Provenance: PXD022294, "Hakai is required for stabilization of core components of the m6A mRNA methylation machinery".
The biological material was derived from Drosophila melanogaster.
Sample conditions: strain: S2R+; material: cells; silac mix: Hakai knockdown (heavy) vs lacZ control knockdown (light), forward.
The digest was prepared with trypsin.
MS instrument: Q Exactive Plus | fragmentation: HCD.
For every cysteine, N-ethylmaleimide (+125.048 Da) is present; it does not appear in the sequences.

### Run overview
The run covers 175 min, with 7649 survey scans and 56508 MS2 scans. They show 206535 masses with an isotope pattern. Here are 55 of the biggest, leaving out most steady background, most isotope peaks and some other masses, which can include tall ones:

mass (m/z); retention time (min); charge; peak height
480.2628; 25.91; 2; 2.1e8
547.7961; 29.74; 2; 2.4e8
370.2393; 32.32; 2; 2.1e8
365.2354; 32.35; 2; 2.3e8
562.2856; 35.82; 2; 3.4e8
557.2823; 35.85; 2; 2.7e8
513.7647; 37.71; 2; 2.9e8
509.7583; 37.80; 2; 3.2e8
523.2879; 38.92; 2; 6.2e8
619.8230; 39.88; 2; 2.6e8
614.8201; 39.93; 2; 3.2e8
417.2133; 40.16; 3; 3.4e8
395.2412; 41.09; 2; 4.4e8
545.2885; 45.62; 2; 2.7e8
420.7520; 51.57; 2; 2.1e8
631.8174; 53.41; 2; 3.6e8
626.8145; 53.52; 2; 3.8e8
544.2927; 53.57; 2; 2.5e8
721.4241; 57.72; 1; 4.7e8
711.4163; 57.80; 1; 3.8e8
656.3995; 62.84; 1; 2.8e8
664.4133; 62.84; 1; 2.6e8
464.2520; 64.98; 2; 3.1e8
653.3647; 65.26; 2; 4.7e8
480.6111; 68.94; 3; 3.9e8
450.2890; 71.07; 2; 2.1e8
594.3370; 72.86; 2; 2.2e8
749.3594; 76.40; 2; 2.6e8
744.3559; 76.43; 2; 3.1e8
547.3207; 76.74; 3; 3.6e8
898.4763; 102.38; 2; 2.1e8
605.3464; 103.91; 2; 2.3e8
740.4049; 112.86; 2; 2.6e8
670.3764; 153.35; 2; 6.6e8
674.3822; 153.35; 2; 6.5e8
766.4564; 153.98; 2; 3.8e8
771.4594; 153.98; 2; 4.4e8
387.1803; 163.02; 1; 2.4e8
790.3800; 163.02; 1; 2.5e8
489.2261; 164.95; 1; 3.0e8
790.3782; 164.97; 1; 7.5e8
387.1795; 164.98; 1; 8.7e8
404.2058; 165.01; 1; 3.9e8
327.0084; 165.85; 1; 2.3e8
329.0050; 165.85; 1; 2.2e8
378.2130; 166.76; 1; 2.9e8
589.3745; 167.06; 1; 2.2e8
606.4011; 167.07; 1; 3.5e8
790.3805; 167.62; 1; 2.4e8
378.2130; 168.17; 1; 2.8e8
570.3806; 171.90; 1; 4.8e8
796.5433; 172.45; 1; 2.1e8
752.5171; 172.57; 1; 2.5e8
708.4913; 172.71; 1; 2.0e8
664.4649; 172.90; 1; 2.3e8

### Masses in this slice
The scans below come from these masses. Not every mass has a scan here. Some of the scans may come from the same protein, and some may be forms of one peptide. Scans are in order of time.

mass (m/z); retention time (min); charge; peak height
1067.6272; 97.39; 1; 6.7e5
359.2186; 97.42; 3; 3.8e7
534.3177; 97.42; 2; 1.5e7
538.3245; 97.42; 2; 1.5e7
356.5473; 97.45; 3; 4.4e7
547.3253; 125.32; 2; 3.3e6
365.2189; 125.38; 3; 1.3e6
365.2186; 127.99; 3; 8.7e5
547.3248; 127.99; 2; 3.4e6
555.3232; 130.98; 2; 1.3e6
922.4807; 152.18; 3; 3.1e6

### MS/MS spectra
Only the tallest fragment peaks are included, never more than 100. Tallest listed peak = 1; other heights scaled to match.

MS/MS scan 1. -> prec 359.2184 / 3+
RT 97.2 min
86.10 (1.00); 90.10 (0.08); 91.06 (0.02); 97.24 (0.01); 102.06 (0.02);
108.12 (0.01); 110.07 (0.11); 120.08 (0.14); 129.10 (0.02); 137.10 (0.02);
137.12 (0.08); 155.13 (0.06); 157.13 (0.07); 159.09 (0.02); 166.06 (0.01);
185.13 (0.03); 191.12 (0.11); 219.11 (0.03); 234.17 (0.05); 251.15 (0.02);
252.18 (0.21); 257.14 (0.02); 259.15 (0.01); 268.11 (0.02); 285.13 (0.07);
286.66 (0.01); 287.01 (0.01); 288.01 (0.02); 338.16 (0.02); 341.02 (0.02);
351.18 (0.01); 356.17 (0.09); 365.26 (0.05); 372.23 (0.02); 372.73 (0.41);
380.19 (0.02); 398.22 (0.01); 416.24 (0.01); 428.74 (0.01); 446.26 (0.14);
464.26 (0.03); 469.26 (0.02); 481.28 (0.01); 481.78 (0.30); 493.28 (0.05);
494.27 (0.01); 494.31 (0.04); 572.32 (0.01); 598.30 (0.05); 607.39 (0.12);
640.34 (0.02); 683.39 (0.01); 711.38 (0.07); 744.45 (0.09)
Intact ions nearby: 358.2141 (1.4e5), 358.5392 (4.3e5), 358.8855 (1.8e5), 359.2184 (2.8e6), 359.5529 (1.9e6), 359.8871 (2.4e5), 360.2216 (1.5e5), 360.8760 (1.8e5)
Best hit: IAFHLELPK[Label:13C(6)15N(2)], 0.99
Source protein: Regulator of chromosome condensation (Rcc1, P25171)
Peaks accounted for: [(86.10, "imm(L/I)"), (372.73, "y6++"), (481.78, "y8++"), (252.18, "y2+"), (120.08, "imm(F)"), (446.26, "y7++"), (607.39, "y5+"), (110.07, "imm(H)"), (191.12, "internal AF-CO"), (356.17, "internal AFH"), (744.45, "y6+"), (137.12, "y1-H2O+"), (157.13, "a2+"), (285.13, "internal FH"), (711.38, "b6+"), (155.13, "y1+"), (234.17, "y2-H2O+"), (493.28, "internal HLEL"), (365.26, "y3+"), (494.31, "y4+"), (185.13, "b2+"), (219.11, "internal AF"), (251.15, "internal HL"), (469.26, "b4+"), (102.06, "imm(E)"), (257.14, "internal FH-CO"), (380.19, "internal HLE"), (683.39, "a6+"), (398.22, "internal FHL")]

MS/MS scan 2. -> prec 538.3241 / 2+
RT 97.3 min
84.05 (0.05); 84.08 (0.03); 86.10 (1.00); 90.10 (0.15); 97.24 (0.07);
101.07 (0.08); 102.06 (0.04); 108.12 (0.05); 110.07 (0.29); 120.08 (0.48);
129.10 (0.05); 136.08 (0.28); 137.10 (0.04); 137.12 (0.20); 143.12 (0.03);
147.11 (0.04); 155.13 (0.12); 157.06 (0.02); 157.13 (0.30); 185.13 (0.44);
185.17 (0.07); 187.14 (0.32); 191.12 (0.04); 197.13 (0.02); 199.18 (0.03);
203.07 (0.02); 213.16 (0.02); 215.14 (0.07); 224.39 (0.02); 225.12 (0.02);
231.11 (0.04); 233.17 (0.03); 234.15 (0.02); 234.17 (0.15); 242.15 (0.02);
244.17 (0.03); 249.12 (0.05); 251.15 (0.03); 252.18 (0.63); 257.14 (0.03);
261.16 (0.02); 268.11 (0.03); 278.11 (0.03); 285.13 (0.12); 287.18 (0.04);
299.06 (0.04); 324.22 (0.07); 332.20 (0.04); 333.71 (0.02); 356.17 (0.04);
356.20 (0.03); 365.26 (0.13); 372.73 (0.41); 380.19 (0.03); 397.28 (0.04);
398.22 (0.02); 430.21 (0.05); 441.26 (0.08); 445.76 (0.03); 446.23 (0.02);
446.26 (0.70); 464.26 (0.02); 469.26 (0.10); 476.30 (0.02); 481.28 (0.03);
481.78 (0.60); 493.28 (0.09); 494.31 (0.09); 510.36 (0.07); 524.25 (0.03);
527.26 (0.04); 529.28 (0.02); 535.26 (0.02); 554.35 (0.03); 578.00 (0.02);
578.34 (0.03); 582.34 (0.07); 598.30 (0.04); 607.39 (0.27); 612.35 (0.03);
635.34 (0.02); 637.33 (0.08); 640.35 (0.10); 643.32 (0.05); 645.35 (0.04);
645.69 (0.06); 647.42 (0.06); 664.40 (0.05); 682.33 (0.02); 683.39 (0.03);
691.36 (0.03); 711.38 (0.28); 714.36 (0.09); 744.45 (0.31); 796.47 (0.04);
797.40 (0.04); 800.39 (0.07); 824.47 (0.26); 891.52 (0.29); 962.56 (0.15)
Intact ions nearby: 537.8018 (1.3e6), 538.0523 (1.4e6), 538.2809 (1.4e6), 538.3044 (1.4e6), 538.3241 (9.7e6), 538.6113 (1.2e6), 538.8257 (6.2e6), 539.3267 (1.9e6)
Same neutral mass as scan 1, at another charge and at about the same time. The peaks in common include that scan's y2+, y3+, y4+, y5+, y6+, y6++, y7++ and y8++.
Best hit: IAFHLELPK[Label:13C(6)15N(2)], 0.99
Source protein: Regulator of chromosome condensation (Rcc1, P25171)
Peaks accounted for: [(86.10, "imm(L/I)"), (446.26, "y7++"), (252.18, "y2+"), (481.78, "y8++"), (120.08, "imm(F)"), (185.13, "b2+"), (372.73, "y6++"), (744.45, "y6+"), (157.13, "a2+"), (110.07, "imm(H)"), (891.52, "y7+"), (711.38, "b6+"), (607.39, "y5+"), (824.47, "b7+"), (137.12, "y1-H2O+"), (234.17, "y2-H2O+"), (962.56, "y8+"), (365.26, "y3+"), (285.13, "internal FH"), (155.13, "y1+"), (469.26, "b4+"), (494.31, "y4+"), (493.28, "internal HLEL"), (441.26, "a4+"), (582.34, "b5+"), (84.05, "imm(E-H2O)"), (527.26, "internal FHLE"), (796.47, "a7+"), (332.20, "b3+"), (356.17, "internal AFH"), (102.06, "imm(E)"), (257.14, "internal FH-CO"), (683.39, "a6+"), (251.15, "internal HL"), (380.19, "internal HLE"), (554.35, "a5+"), (356.20, "b6++"), (398.22, "internal FHL"), (476.30, "y4-H2O+")]

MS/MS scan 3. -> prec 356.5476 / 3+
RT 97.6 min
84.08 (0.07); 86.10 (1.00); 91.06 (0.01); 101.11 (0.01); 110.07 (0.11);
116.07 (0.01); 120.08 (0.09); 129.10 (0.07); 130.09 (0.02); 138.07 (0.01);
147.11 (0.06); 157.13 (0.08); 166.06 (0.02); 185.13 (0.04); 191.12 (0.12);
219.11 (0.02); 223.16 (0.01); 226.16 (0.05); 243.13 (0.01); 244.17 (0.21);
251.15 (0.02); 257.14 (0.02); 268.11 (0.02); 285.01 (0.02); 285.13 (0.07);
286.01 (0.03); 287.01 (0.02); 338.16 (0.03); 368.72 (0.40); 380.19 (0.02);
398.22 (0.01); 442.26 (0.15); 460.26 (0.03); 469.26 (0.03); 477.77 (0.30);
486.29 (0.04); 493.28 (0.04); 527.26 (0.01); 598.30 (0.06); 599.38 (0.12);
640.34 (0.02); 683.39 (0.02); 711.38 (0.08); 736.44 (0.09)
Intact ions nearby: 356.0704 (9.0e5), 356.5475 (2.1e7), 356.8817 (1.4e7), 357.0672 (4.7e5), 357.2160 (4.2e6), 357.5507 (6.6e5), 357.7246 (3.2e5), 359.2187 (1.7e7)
Relative to scan 1, this peptide measures about 8.01 Da lighter. The peaks in common include scan 1's b2+, b4+ and b6+. Shifted by that mass: that scan's y1+ to 147.11, y2+ to 244.17, y4+ to 486.29, y5+ to 599.38, y6+ to 736.44.
Best hit: IAFHLELPK, 0.99
Source protein: Regulator of chromosome condensation (Rcc1, P25171)
Peaks accounted for: [(86.10, "imm(L/I)"), (368.72, "y6++"), (477.77, "y8++"), (244.17, "y2+"), (442.26, "y7++"), (599.38, "y5+"), (191.12, "internal AF-CO"), (110.07, "imm(H)"), (120.08, "imm(F)"), (736.44, "y6+"), (157.13, "a2+"), (711.38, "b6+"), (129.10, "y1-H2O+"), (84.08, "imm(K-NH3)"), (285.13, "internal FH"), (147.11, "y1+"), (226.16, "y2-H2O+"), (493.28, "internal HLEL"), (486.29, "y4+"), (185.13, "b2+"), (469.26, "b4+"), (219.11, "internal AF"), (251.15, "internal HL"), (380.19, "internal HLE"), (130.09, "y1-NH3+"), (683.39, "a6+"), (257.14, "internal FH-CO"), (101.11, "imm(K)"), (398.22, "internal FHL"), (243.13, "internal LE"), (527.26, "internal FHLE"), (223.16, "internal HL-CO")]

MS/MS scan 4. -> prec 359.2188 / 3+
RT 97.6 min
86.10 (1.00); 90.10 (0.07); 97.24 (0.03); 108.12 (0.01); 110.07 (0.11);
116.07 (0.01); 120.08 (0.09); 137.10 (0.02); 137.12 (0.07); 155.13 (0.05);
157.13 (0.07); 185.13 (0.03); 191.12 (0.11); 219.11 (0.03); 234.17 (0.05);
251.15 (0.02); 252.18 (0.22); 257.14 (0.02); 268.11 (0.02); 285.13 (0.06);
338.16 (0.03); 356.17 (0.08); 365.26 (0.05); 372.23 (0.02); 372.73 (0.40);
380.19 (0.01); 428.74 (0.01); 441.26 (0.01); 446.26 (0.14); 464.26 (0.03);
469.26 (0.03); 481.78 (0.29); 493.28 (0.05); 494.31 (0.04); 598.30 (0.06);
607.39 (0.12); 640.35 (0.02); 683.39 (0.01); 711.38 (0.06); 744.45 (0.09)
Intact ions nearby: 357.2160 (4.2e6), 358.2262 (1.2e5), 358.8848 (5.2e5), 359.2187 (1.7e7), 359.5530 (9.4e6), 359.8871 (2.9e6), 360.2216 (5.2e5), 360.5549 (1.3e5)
The same neutral mass as scan 2, at another charge and at about the same time. Shared peaks include scan 2's y2+, y3+, y4+, y5+, y6+, y6++, y7++ and y8++.
Best hit: IAFHLELPK[Label:13C(6)15N(2)], 0.99
Source protein: Regulator of chromosome condensation (Rcc1, P25171)
Peaks accounted for: [(86.10, "imm(L/I)"), (372.73, "y6++"), (481.78, "y8++"), (252.18, "y2+"), (446.26, "y7++"), (607.39, "y5+"), (110.07, "imm(H)"), (191.12, "internal AF-CO"), (744.45, "y6+"), (120.08, "imm(F)"), (356.17, "internal AFH"), (157.13, "a2+"), (137.12, "y1-H2O+"), (711.38, "b6+"), (285.13, "internal FH"), (493.28, "internal HLEL"), (155.13, "y1+"), (234.17, "y2-H2O+"), (365.26, "y3+"), (494.31, "y4+"), (185.13, "b2+"), (219.11, "internal AF"), (469.26, "b4+"), (251.15, "internal HL"), (257.14, "internal FH-CO"), (380.19, "internal HLE"), (441.26, "a4+"), (683.39, "a6+")]

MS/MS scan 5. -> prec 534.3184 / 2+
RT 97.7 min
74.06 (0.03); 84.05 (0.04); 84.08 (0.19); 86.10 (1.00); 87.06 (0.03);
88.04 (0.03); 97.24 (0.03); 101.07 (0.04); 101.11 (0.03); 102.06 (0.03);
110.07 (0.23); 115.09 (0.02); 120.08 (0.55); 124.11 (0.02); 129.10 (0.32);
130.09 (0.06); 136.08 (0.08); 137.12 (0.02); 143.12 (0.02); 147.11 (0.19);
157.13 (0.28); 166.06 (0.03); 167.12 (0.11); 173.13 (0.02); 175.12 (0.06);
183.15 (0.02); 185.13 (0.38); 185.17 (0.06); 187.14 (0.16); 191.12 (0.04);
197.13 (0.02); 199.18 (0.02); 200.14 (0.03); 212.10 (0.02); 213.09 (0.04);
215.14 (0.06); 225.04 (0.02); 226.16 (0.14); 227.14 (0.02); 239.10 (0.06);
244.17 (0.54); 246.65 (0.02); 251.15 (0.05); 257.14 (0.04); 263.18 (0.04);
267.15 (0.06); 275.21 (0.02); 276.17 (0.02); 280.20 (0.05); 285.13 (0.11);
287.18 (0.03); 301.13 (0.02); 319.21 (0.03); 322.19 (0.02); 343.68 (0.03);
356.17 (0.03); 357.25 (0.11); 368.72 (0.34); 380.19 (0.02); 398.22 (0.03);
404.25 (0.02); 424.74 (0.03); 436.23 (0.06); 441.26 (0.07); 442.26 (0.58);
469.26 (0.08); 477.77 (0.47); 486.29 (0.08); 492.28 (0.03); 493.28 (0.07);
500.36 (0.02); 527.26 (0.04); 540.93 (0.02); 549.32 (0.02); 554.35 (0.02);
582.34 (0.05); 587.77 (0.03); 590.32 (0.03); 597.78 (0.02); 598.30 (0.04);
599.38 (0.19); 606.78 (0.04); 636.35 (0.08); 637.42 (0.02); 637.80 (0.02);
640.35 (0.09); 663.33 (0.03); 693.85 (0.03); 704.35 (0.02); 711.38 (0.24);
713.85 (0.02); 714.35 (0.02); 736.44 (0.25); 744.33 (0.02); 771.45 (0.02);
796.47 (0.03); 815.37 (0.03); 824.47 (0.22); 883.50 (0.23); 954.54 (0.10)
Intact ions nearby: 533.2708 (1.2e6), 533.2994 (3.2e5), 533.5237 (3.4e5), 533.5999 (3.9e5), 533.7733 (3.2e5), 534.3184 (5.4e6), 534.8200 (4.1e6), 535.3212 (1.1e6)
Same neutral mass as scan 3, in a different charge state and at about the same time. Shared peaks include scan 3's y1+, y2+, y4+, y5+, y6+, y6++, y7++ and y8++.
Best hit: IAFHLELPK, 0.99
Source protein: Regulator of chromosome condensation (Rcc1, P25171)
Peaks accounted for: [(86.10, "imm(L/I)"), (442.26, "y7++"), (120.08, "imm(F)"), (244.17, "y2+"), (477.77, "y8++"), (185.13, "b2+"), (368.72, "y6++"), (129.10, "y1-H2O+"), (157.13, "a2+"), (736.44, "y6+"), (711.38, "b6+"), (883.50, "y7+"), (110.07, "imm(H)"), (824.47, "b7+"), (147.11, "y1+"), (599.38, "y5+"), (84.08, "imm(K-NH3)"), (226.16, "y2-H2O+"), (167.12, "b2-H2O+"), (357.25, "y3+"), (285.13, "internal FH"), (954.54, "y8+"), (486.29, "y4+"), (469.26, "b4+"), (493.28, "internal HLEL"), (441.26, "a4+"), (130.09, "y1-NH3+"), (251.15, "internal HL"), (582.34, "b5+"), (527.26, "internal FHLE"), (84.05, "imm(E-H2O)"), (257.14, "internal FH-CO"), (796.47, "a7+"), (102.06, "imm(E)"), (101.11, "imm(K)"), (356.17, "internal AFH"), (398.22, "internal FHL"), (554.35, "a5+"), (380.19, "internal HLE"), (227.14, "y2-NH3+")]

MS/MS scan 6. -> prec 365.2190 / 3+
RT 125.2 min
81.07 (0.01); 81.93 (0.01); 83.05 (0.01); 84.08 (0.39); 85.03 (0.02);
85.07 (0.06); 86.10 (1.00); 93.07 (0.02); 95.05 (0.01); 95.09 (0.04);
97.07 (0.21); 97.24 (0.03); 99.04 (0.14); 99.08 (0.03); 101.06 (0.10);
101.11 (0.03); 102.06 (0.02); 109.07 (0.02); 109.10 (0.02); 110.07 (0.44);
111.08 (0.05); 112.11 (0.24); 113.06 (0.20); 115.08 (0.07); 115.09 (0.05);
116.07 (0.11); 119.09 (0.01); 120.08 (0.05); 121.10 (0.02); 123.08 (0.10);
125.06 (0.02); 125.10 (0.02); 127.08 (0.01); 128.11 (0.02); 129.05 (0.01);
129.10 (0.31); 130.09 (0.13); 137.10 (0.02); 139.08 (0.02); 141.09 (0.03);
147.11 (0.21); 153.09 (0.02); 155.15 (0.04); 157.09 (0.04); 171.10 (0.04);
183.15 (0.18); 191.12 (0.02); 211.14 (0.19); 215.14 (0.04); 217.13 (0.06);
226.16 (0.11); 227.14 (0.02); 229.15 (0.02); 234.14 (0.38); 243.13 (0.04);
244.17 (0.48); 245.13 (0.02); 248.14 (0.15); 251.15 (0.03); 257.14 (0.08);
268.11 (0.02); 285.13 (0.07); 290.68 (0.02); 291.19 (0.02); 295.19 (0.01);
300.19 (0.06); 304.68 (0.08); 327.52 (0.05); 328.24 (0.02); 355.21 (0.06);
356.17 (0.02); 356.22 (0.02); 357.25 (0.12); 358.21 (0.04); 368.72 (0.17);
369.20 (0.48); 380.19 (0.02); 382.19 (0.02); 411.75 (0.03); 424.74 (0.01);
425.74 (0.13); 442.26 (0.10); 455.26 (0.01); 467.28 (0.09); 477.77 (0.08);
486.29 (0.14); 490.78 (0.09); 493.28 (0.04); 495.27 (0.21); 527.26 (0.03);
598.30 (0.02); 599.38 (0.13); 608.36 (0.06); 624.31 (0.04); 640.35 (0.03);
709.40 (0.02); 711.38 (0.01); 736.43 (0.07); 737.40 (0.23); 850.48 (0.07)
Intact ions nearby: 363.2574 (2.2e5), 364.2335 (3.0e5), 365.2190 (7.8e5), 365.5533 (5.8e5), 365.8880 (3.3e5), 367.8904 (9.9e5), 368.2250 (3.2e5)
Relative to scan 5, the neutral mass is about 26.01 Da heavier. Shared peaks include scan 5's y2+, y3+, y4+, y5+, y6+, y6++, y7++ and y8++. Moved by the same mass: scan 5's b2+ to 211.14, b4+ to 495.27, b5+ to 608.36, b6+ to 737.40, b7+ to 850.48.
Best hit: [Delta:H(2)C(2)]-IAFHLELPK, 0.85
Source protein: Regulator of chromosome condensation (Rcc1, P25171)
Peaks accounted for: [(86.10, "imm(L/I)"), (369.20, "b6++"), (244.17, "y2+"), (110.07, "imm(H)"), (84.08, "imm(K-NH3)"), (129.10, "y1-H2O+"), (112.11, "a1+"), (737.40, "b6+"), (495.27, "b4+"), (147.11, "y1+"), (211.14, "b2+"), (183.15, "a2+"), (368.72, "y6++"), (248.14, "b4++"), (486.29, "y4+"), (130.09, "y1-NH3+"), (425.74, "b7++"), (599.38, "y5+"), (357.25, "y3+"), (226.16, "y2-H2O+"), (442.26, "y7++"), (467.28, "a4+"), (304.68, "b5++"), (477.77, "y8++"), (257.14, "internal FH-CO"), (736.43, "y6+"), (285.13, "internal FH"), (850.48, "b7+"), (608.36, "b5+"), (300.19, "y5++"), (120.08, "imm(F)"), (243.13, "internal LE"), (215.14, "internal LE-CO"), (493.28, "internal HLEL"), (358.21, "b3+"), (527.26, "internal FHLE"), (101.11, "imm(K)"), (251.15, "internal HL"), (380.19, "internal HLE"), (227.14, "y2-NH3+"), (356.17, "internal AFH"), (291.19, "y5-H2O++"), (102.06, "imm(E)"), (356.22, "internal LEL"), (709.40, "a6+")]

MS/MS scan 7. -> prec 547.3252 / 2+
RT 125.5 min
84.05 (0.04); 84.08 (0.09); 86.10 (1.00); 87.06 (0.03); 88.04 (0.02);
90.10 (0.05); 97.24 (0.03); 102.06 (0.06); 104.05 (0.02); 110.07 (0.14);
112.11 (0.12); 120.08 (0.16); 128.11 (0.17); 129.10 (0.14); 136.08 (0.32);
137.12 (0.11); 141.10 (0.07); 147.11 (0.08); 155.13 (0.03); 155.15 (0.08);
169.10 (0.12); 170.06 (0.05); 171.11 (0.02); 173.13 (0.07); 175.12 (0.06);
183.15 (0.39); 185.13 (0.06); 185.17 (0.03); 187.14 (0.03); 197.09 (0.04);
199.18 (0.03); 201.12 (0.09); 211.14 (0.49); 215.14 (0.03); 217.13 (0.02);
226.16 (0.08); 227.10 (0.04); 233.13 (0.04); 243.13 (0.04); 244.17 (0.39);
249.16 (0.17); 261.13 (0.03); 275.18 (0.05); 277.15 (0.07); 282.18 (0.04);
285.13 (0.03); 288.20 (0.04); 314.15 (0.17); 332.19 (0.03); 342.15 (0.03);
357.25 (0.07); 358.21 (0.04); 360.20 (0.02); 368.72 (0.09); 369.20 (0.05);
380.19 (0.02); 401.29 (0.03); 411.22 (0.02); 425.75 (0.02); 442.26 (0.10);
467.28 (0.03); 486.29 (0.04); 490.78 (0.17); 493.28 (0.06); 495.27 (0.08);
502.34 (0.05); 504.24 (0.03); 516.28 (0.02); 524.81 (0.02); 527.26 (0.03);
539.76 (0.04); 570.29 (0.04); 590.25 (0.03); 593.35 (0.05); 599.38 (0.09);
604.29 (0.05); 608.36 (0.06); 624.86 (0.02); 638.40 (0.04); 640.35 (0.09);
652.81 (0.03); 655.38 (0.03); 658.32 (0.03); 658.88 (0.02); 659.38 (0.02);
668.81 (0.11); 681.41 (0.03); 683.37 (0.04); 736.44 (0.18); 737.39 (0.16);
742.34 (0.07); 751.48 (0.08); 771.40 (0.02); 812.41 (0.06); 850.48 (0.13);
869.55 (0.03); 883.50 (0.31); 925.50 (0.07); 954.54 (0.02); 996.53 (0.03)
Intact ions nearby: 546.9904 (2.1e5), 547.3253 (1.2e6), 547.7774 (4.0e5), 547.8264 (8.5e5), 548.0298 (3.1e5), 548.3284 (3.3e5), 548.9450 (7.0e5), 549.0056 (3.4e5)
Same neutral mass as scan 6, in a different charge state and at about the same time. Recurring here: scan 6's y1+, y2+, y3+, y4+, y5+, y6+, y6++ and y7++.
Best hit: [Delta:H(2)C(2)]-IAFHLELPK, 0.75
Source protein: Regulator of chromosome condensation (Rcc1, P25171), if the peptide is right
Peaks accounted for: [(86.10, "imm(L/I)"), (211.14, "b2+"), (244.17, "y2+"), (183.15, "a2+"), (883.50, "y7+"), (736.44, "y6+"), (737.39, "b6+"), (120.08, "imm(F)"), (110.07, "imm(H)"), (129.10, "y1-H2O+"), (850.48, "b7+"), (112.11, "a1+"), (442.26, "y7++"), (84.08, "imm(K-NH3)"), (599.38, "y5+"), (368.72, "y6++"), (147.11, "y1+"), (226.16, "y2-H2O+"), (495.27, "b4+"), (357.25, "y3+"), (493.28, "internal HLEL"), (102.06, "imm(E)"), (608.36, "b5+"), (369.20, "b6++"), (84.05, "imm(E-H2O)"), (243.13, "internal LE"), (486.29, "y4+"), (358.21, "b3+"), (467.28, "a4+"), (215.14, "internal LE-CO"), (285.13, "internal FH"), (527.26, "internal FHLE"), (380.19, "internal HLE"), (425.75, "b7++"), (360.20, "b6-H2O++"), (954.54, "y8+")]

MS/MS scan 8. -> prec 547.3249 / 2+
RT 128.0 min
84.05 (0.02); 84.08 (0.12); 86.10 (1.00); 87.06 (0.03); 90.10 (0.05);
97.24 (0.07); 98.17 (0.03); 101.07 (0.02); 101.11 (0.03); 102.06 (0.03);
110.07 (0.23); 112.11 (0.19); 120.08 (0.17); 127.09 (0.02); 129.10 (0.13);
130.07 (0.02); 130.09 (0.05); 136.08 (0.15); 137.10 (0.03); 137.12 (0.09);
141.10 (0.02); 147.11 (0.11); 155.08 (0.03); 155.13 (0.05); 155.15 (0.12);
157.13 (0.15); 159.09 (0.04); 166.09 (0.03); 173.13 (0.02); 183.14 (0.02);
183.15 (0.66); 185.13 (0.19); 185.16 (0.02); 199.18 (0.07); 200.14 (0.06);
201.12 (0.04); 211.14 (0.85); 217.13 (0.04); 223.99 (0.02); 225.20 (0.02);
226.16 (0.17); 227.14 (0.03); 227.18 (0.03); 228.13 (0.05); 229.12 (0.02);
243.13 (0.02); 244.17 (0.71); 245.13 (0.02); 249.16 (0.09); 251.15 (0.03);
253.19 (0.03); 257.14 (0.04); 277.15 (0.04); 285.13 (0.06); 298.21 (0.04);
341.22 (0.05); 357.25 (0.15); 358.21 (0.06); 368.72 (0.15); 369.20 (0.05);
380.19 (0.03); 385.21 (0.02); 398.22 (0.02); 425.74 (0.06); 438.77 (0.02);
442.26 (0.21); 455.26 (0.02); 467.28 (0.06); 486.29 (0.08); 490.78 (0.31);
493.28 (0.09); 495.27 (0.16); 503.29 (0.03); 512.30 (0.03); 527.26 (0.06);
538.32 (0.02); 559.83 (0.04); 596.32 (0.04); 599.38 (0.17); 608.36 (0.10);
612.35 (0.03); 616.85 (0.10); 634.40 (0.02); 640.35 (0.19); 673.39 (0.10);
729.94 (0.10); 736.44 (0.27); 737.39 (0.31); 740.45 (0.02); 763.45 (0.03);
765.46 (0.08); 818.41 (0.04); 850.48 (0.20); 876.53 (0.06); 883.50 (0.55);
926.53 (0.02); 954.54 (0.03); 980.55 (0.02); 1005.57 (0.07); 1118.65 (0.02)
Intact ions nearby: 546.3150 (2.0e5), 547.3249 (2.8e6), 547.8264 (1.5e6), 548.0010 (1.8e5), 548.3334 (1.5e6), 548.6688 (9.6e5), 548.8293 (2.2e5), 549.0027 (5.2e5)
Same neutral mass as scan 6, in a different charge state, but 3 min later. Shared peaks include scan 6's y1+, y2+, y3+, y4+, y5+, y6+, y6++ and y7++.
Best hit: [Delta:H(2)C(2)]-IAFHLELPK, 0.65
Source protein: Regulator of chromosome condensation (Rcc1, P25171), if the peptide is right
Peaks accounted for: [(86.10, "imm(L/I)"), (211.14, "b2+"), (244.17, "y2+"), (183.15, "a2+"), (883.50, "y7+"), (737.39, "b6+"), (736.44, "y6+"), (110.07, "imm(H)"), (442.26, "y7++"), (850.48, "b7+"), (112.11, "a1+"), (599.38, "y5+"), (120.08, "imm(F)"), (226.16, "y2-H2O+"), (495.27, "b4+"), (368.72, "y6++"), (357.25, "y3+"), (129.10, "y1-H2O+"), (84.08, "imm(K-NH3)"), (147.11, "y1+"), (608.36, "b5+"), (493.28, "internal HLEL"), (486.29, "y4+"), (285.13, "internal FH"), (527.26, "internal FHLE"), (467.28, "a4+"), (358.21, "b3+"), (425.74, "b7++"), (130.09, "y1-NH3+"), (369.20, "b6++"), (257.14, "internal FH-CO"), (954.54, "y8+"), (380.19, "internal HLE"), (101.11, "imm(K)"), (227.14, "y2-NH3+"), (102.06, "imm(E)"), (251.15, "internal HL"), (538.32, "prec-H2O++"), (243.13, "internal LE"), (398.22, "internal FHL"), (84.05, "imm(E-H2O)")]

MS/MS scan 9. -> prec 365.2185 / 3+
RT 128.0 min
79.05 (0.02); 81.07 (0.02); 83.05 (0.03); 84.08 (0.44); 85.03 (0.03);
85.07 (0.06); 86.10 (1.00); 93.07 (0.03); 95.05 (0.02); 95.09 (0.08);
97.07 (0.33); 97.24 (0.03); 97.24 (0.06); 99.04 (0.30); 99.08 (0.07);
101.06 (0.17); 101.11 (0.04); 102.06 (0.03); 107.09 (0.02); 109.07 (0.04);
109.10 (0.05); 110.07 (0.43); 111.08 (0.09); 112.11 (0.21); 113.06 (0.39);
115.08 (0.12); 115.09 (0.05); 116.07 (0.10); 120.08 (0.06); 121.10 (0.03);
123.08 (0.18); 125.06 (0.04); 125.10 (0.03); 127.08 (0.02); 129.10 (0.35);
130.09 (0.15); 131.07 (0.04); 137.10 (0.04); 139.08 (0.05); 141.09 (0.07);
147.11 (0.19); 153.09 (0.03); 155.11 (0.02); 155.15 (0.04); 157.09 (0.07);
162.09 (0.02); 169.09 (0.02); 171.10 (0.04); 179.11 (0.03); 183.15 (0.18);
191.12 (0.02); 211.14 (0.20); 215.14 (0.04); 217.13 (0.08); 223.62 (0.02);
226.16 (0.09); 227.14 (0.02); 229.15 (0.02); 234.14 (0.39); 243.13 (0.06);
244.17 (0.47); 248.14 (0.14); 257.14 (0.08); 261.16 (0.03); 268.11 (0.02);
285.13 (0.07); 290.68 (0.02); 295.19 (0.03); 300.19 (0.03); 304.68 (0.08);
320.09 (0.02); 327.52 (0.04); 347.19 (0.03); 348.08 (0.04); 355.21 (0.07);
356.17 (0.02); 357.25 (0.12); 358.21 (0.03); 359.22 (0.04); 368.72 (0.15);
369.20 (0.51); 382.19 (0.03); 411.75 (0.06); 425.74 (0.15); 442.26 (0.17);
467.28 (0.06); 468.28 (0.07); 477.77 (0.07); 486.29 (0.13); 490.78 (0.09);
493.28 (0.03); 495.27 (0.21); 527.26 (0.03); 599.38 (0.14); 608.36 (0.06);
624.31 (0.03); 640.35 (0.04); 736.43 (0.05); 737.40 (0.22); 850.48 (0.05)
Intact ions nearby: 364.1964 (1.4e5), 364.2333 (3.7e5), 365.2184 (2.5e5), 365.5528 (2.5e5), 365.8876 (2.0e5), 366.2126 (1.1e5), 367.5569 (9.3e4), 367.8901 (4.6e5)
Same precursor as scan 6, but 3 min later. The peaks in common include that scan's y3+, y4+, y5+, y5++, y6+, y6++, y7++ and y8++.
Best hit: [Delta:H(2)C(2)]-IAFHLELPK, 0.85
Source protein: Regulator of chromosome condensation (Rcc1, P25171)
Peaks accounted for: [(86.10, "imm(L/I)"), (369.20, "b6++"), (244.17, "y2+"), (84.08, "imm(K-NH3)"), (110.07, "imm(H)"), (129.10, "y1-H2O+"), (737.40, "b6+"), (495.27, "b4+"), (112.11, "a1+"), (211.14, "b2+"), (147.11, "y1+"), (183.15, "a2+"), (442.26, "y7++"), (130.09, "y1-NH3+"), (425.74, "b7++"), (368.72, "y6++"), (599.38, "y5+"), (248.14, "b4++"), (486.29, "y4+"), (357.25, "y3+"), (226.16, "y2-H2O+"), (304.68, "b5++"), (257.14, "internal FH-CO"), (285.13, "internal FH"), (468.28, "y4-H2O+"), (477.77, "y8++"), (120.08, "imm(F)"), (467.28, "a4+"), (243.13, "internal LE"), (608.36, "b5+"), (850.48, "b7+"), (736.43, "y6+"), (215.14, "internal LE-CO"), (359.22, "prec-H2O+++"), (101.11, "imm(K)"), (358.21, "b3+"), (300.19, "y5++"), (493.28, "internal HLEL"), (527.26, "internal FHLE"), (102.06, "imm(E)"), (356.17, "internal AFH"), (227.14, "y2-NH3+")]

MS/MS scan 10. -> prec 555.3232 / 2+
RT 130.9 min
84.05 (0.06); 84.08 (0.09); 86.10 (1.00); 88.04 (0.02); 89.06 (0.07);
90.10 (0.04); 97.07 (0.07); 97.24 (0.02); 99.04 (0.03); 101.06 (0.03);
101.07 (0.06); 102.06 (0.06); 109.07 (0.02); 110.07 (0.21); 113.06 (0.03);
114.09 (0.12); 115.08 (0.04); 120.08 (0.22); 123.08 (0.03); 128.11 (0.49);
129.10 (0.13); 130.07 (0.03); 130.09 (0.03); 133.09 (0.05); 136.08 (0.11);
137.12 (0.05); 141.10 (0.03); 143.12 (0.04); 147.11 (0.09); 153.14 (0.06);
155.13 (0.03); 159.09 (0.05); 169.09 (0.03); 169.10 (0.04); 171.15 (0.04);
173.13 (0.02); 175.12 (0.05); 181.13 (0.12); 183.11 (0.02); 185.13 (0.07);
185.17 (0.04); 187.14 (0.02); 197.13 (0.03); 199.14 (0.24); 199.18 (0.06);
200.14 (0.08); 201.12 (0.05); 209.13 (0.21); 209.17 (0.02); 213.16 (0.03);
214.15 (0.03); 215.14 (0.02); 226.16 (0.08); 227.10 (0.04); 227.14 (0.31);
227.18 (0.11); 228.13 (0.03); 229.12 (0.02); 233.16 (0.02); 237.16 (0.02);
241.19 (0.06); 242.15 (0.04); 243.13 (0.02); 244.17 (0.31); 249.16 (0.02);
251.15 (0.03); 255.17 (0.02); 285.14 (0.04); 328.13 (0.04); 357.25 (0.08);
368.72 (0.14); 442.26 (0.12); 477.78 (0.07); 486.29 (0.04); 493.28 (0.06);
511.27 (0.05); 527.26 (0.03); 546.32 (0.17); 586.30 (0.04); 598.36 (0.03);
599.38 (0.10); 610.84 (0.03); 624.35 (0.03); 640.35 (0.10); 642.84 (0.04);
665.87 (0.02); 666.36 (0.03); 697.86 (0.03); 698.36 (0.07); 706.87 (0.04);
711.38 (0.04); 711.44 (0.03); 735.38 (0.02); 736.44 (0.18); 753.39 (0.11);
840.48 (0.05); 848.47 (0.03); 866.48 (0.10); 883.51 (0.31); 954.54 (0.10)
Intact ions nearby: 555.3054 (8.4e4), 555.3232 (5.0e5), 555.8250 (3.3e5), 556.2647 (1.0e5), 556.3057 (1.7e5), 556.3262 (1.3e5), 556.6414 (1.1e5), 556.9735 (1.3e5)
Against scan 5, the neutral mass is about 42.01 Da heavier. Recurring here: that scan's y4+, y5+, y6+, y6++, y7+, y7++, y8+ and y8++. Shifted by that mass: scan 5's b2+ to 227.14, b4+ to 511.27, b5+ to 624.35, b6+ to 753.39, b7+ to 866.48.
Best hit: [Acetyl]-IAFHLELPK, 0.85
Source protein: Regulator of chromosome condensation (Rcc1, P25171)
Peaks accounted for: [(86.10, "imm(L/I)"), (128.11, "a1+"), (227.14, "b2+"), (244.17, "y2+"), (883.51, "y7+"), (199.14, "a2+"), (120.08, "imm(F)"), (110.07, "imm(H)"), (209.13, "b2-H2O+"), (736.44, "y6+"), (546.32, "prec-H2O++"), (368.72, "y6++"), (129.10, "y1-H2O+"), (442.26, "y7++"), (753.39, "b6+"), (866.48, "b7+"), (599.38, "y5+"), (954.54, "y8+"), (84.08, "imm(K-NH3)"), (147.11, "y1+"), (226.16, "y2-H2O+"), (357.25, "y3+"), (477.78, "y8++"), (84.05, "imm(E-H2O)"), (102.06, "imm(E)"), (493.28, "internal HLEL"), (511.27, "b4+"), (486.29, "y4+"), (285.14, "internal FH"), (251.15, "internal HL"), (527.26, "internal FHLE"), (130.09, "y1-NH3+"), (624.35, "b5+"), (848.47, "b7-H2O+"), (735.38, "b6-H2O+"), (243.13, "internal LE"), (215.14, "internal LE-CO")]

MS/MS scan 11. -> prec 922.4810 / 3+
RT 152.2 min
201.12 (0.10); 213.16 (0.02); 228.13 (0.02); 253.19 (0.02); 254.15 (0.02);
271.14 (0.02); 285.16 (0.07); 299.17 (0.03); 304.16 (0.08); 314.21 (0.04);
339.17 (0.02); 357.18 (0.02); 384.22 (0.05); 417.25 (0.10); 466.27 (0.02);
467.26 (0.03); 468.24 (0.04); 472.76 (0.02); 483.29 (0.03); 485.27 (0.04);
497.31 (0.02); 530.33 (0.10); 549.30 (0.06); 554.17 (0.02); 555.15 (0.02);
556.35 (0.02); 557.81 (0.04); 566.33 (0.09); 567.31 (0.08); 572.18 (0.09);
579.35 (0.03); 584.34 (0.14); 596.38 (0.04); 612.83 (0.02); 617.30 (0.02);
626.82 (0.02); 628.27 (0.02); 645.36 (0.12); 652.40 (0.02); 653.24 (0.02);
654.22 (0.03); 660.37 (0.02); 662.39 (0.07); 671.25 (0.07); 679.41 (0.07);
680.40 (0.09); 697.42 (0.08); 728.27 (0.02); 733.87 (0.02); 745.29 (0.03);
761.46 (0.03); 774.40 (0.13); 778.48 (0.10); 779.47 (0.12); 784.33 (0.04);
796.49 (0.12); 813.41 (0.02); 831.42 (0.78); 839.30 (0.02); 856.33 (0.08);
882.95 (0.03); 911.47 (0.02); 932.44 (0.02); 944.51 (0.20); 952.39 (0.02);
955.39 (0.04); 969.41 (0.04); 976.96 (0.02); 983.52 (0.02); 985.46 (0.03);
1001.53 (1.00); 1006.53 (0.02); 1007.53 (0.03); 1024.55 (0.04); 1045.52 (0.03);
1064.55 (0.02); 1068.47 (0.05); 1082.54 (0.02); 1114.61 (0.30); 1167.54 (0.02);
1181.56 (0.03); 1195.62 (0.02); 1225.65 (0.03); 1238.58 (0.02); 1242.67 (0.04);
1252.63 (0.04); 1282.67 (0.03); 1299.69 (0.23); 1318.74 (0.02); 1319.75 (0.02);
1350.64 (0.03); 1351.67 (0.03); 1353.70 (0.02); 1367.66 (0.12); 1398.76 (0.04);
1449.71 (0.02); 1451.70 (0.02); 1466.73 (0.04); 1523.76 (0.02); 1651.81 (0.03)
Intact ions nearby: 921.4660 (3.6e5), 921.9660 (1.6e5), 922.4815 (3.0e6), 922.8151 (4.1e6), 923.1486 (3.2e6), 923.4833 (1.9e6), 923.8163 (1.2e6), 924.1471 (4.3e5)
Best hit: TVLGNVLVCGNGDVGQLGLGEDILER, 0.99
Source protein: Regulator of chromosome condensation (Rcc1, P25171)
Peaks accounted for: [(1001.53, "y9+"), (831.42, "y7+"), (1114.61, "y10+"), (1299.69, "y12+"), (944.51, "y8+"), (584.34, "b6+"), (774.40, "y6+"), (1367.66, "b13+"), (779.47, "b8-NH3+"), (645.36, "y5+"), (796.49, "b8+"), (778.48, "b8-H2O+"), (417.25, "y3+"), (530.33, "y4+"), (201.12, "b2+"), (566.33, "b6-H2O+"), (680.40, "b7-NH3+"), (567.31, "b6-NH3+"), (697.42, "b7+"), (304.16, "y2+"), (679.41, "b7-H2O+"), (285.16, "internal LGN"), (384.22, "internal VLGN"), (1242.67, "y11+"), (1252.63, "b12+"), (557.81, "y10++"), (485.27, "b5+"), (1466.73, "b14+"), (1024.55, "b9+"), (468.24, "b5-NH3+"), (314.21, "b3+"), (1398.76, "y13+"), (1282.67, "y12-NH3+"), (467.26, "b5-H2O+"), (1225.65, "y11-NH3+"), (1350.64, "b13-NH3+"), (1007.53, "b9-NH3+"), (299.17, "internal GQL"), (985.46, "y18++"), (1651.81, "b16+"), (612.83, "y11-H2O++"), (213.16, "internal VL"), (228.13, "internal GLG"), (1006.53, "b9-H2O+"), (983.52, "y9-H2O+"), (1082.54, "y20-H2O++"), (1195.62, "b11+"), (1064.55, "b10-NH3+"), (976.96, "y18-NH3++"), (1449.71, "b14-NH3+"), (556.35, "a6+"), (1523.76, "b15+"), (813.41, "y7-H2O+"), (472.76, "y8++"), (271.14, "internal GNV"), (357.18, "internal GLGE")]

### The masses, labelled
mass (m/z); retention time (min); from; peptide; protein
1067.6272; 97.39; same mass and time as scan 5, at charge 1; IAFHLELPK; Rcc1
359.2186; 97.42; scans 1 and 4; IAFHLELPK[Label:13C(6)15N(2)]; Rcc1
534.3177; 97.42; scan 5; IAFHLELPK; Rcc1
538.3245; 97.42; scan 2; IAFHLELPK[Label:13C(6)15N(2)]; Rcc1
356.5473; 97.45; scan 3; IAFHLELPK; Rcc1
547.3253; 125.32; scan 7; [Delta:H(2)C(2)]-IAFHLELPK (uncertain); Rcc1, if the peptide is right
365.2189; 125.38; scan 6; [Delta:H(2)C(2)]-IAFHLELPK; Rcc1
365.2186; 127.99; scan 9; [Delta:H(2)C(2)]-IAFHLELPK; Rcc1
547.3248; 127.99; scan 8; [Delta:H(2)C(2)]-IAFHLELPK (uncertain); Rcc1, if the peptide is right
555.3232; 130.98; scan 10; [Acetyl]-IAFHLELPK; Rcc1
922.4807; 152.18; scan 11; TVLGNVLVCGNGDVGQLGLGEDILER; Rcc1

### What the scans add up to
- Scans 1, 2, 3, 4, 5, 6, 9, 10 and 11: 2 peptides of Regulator of chromosome condensation (Rcc1, P25171). These scans cover residues 28-36 and 39-64 of its 547 residues. Scans 7 and 8 may belong here too.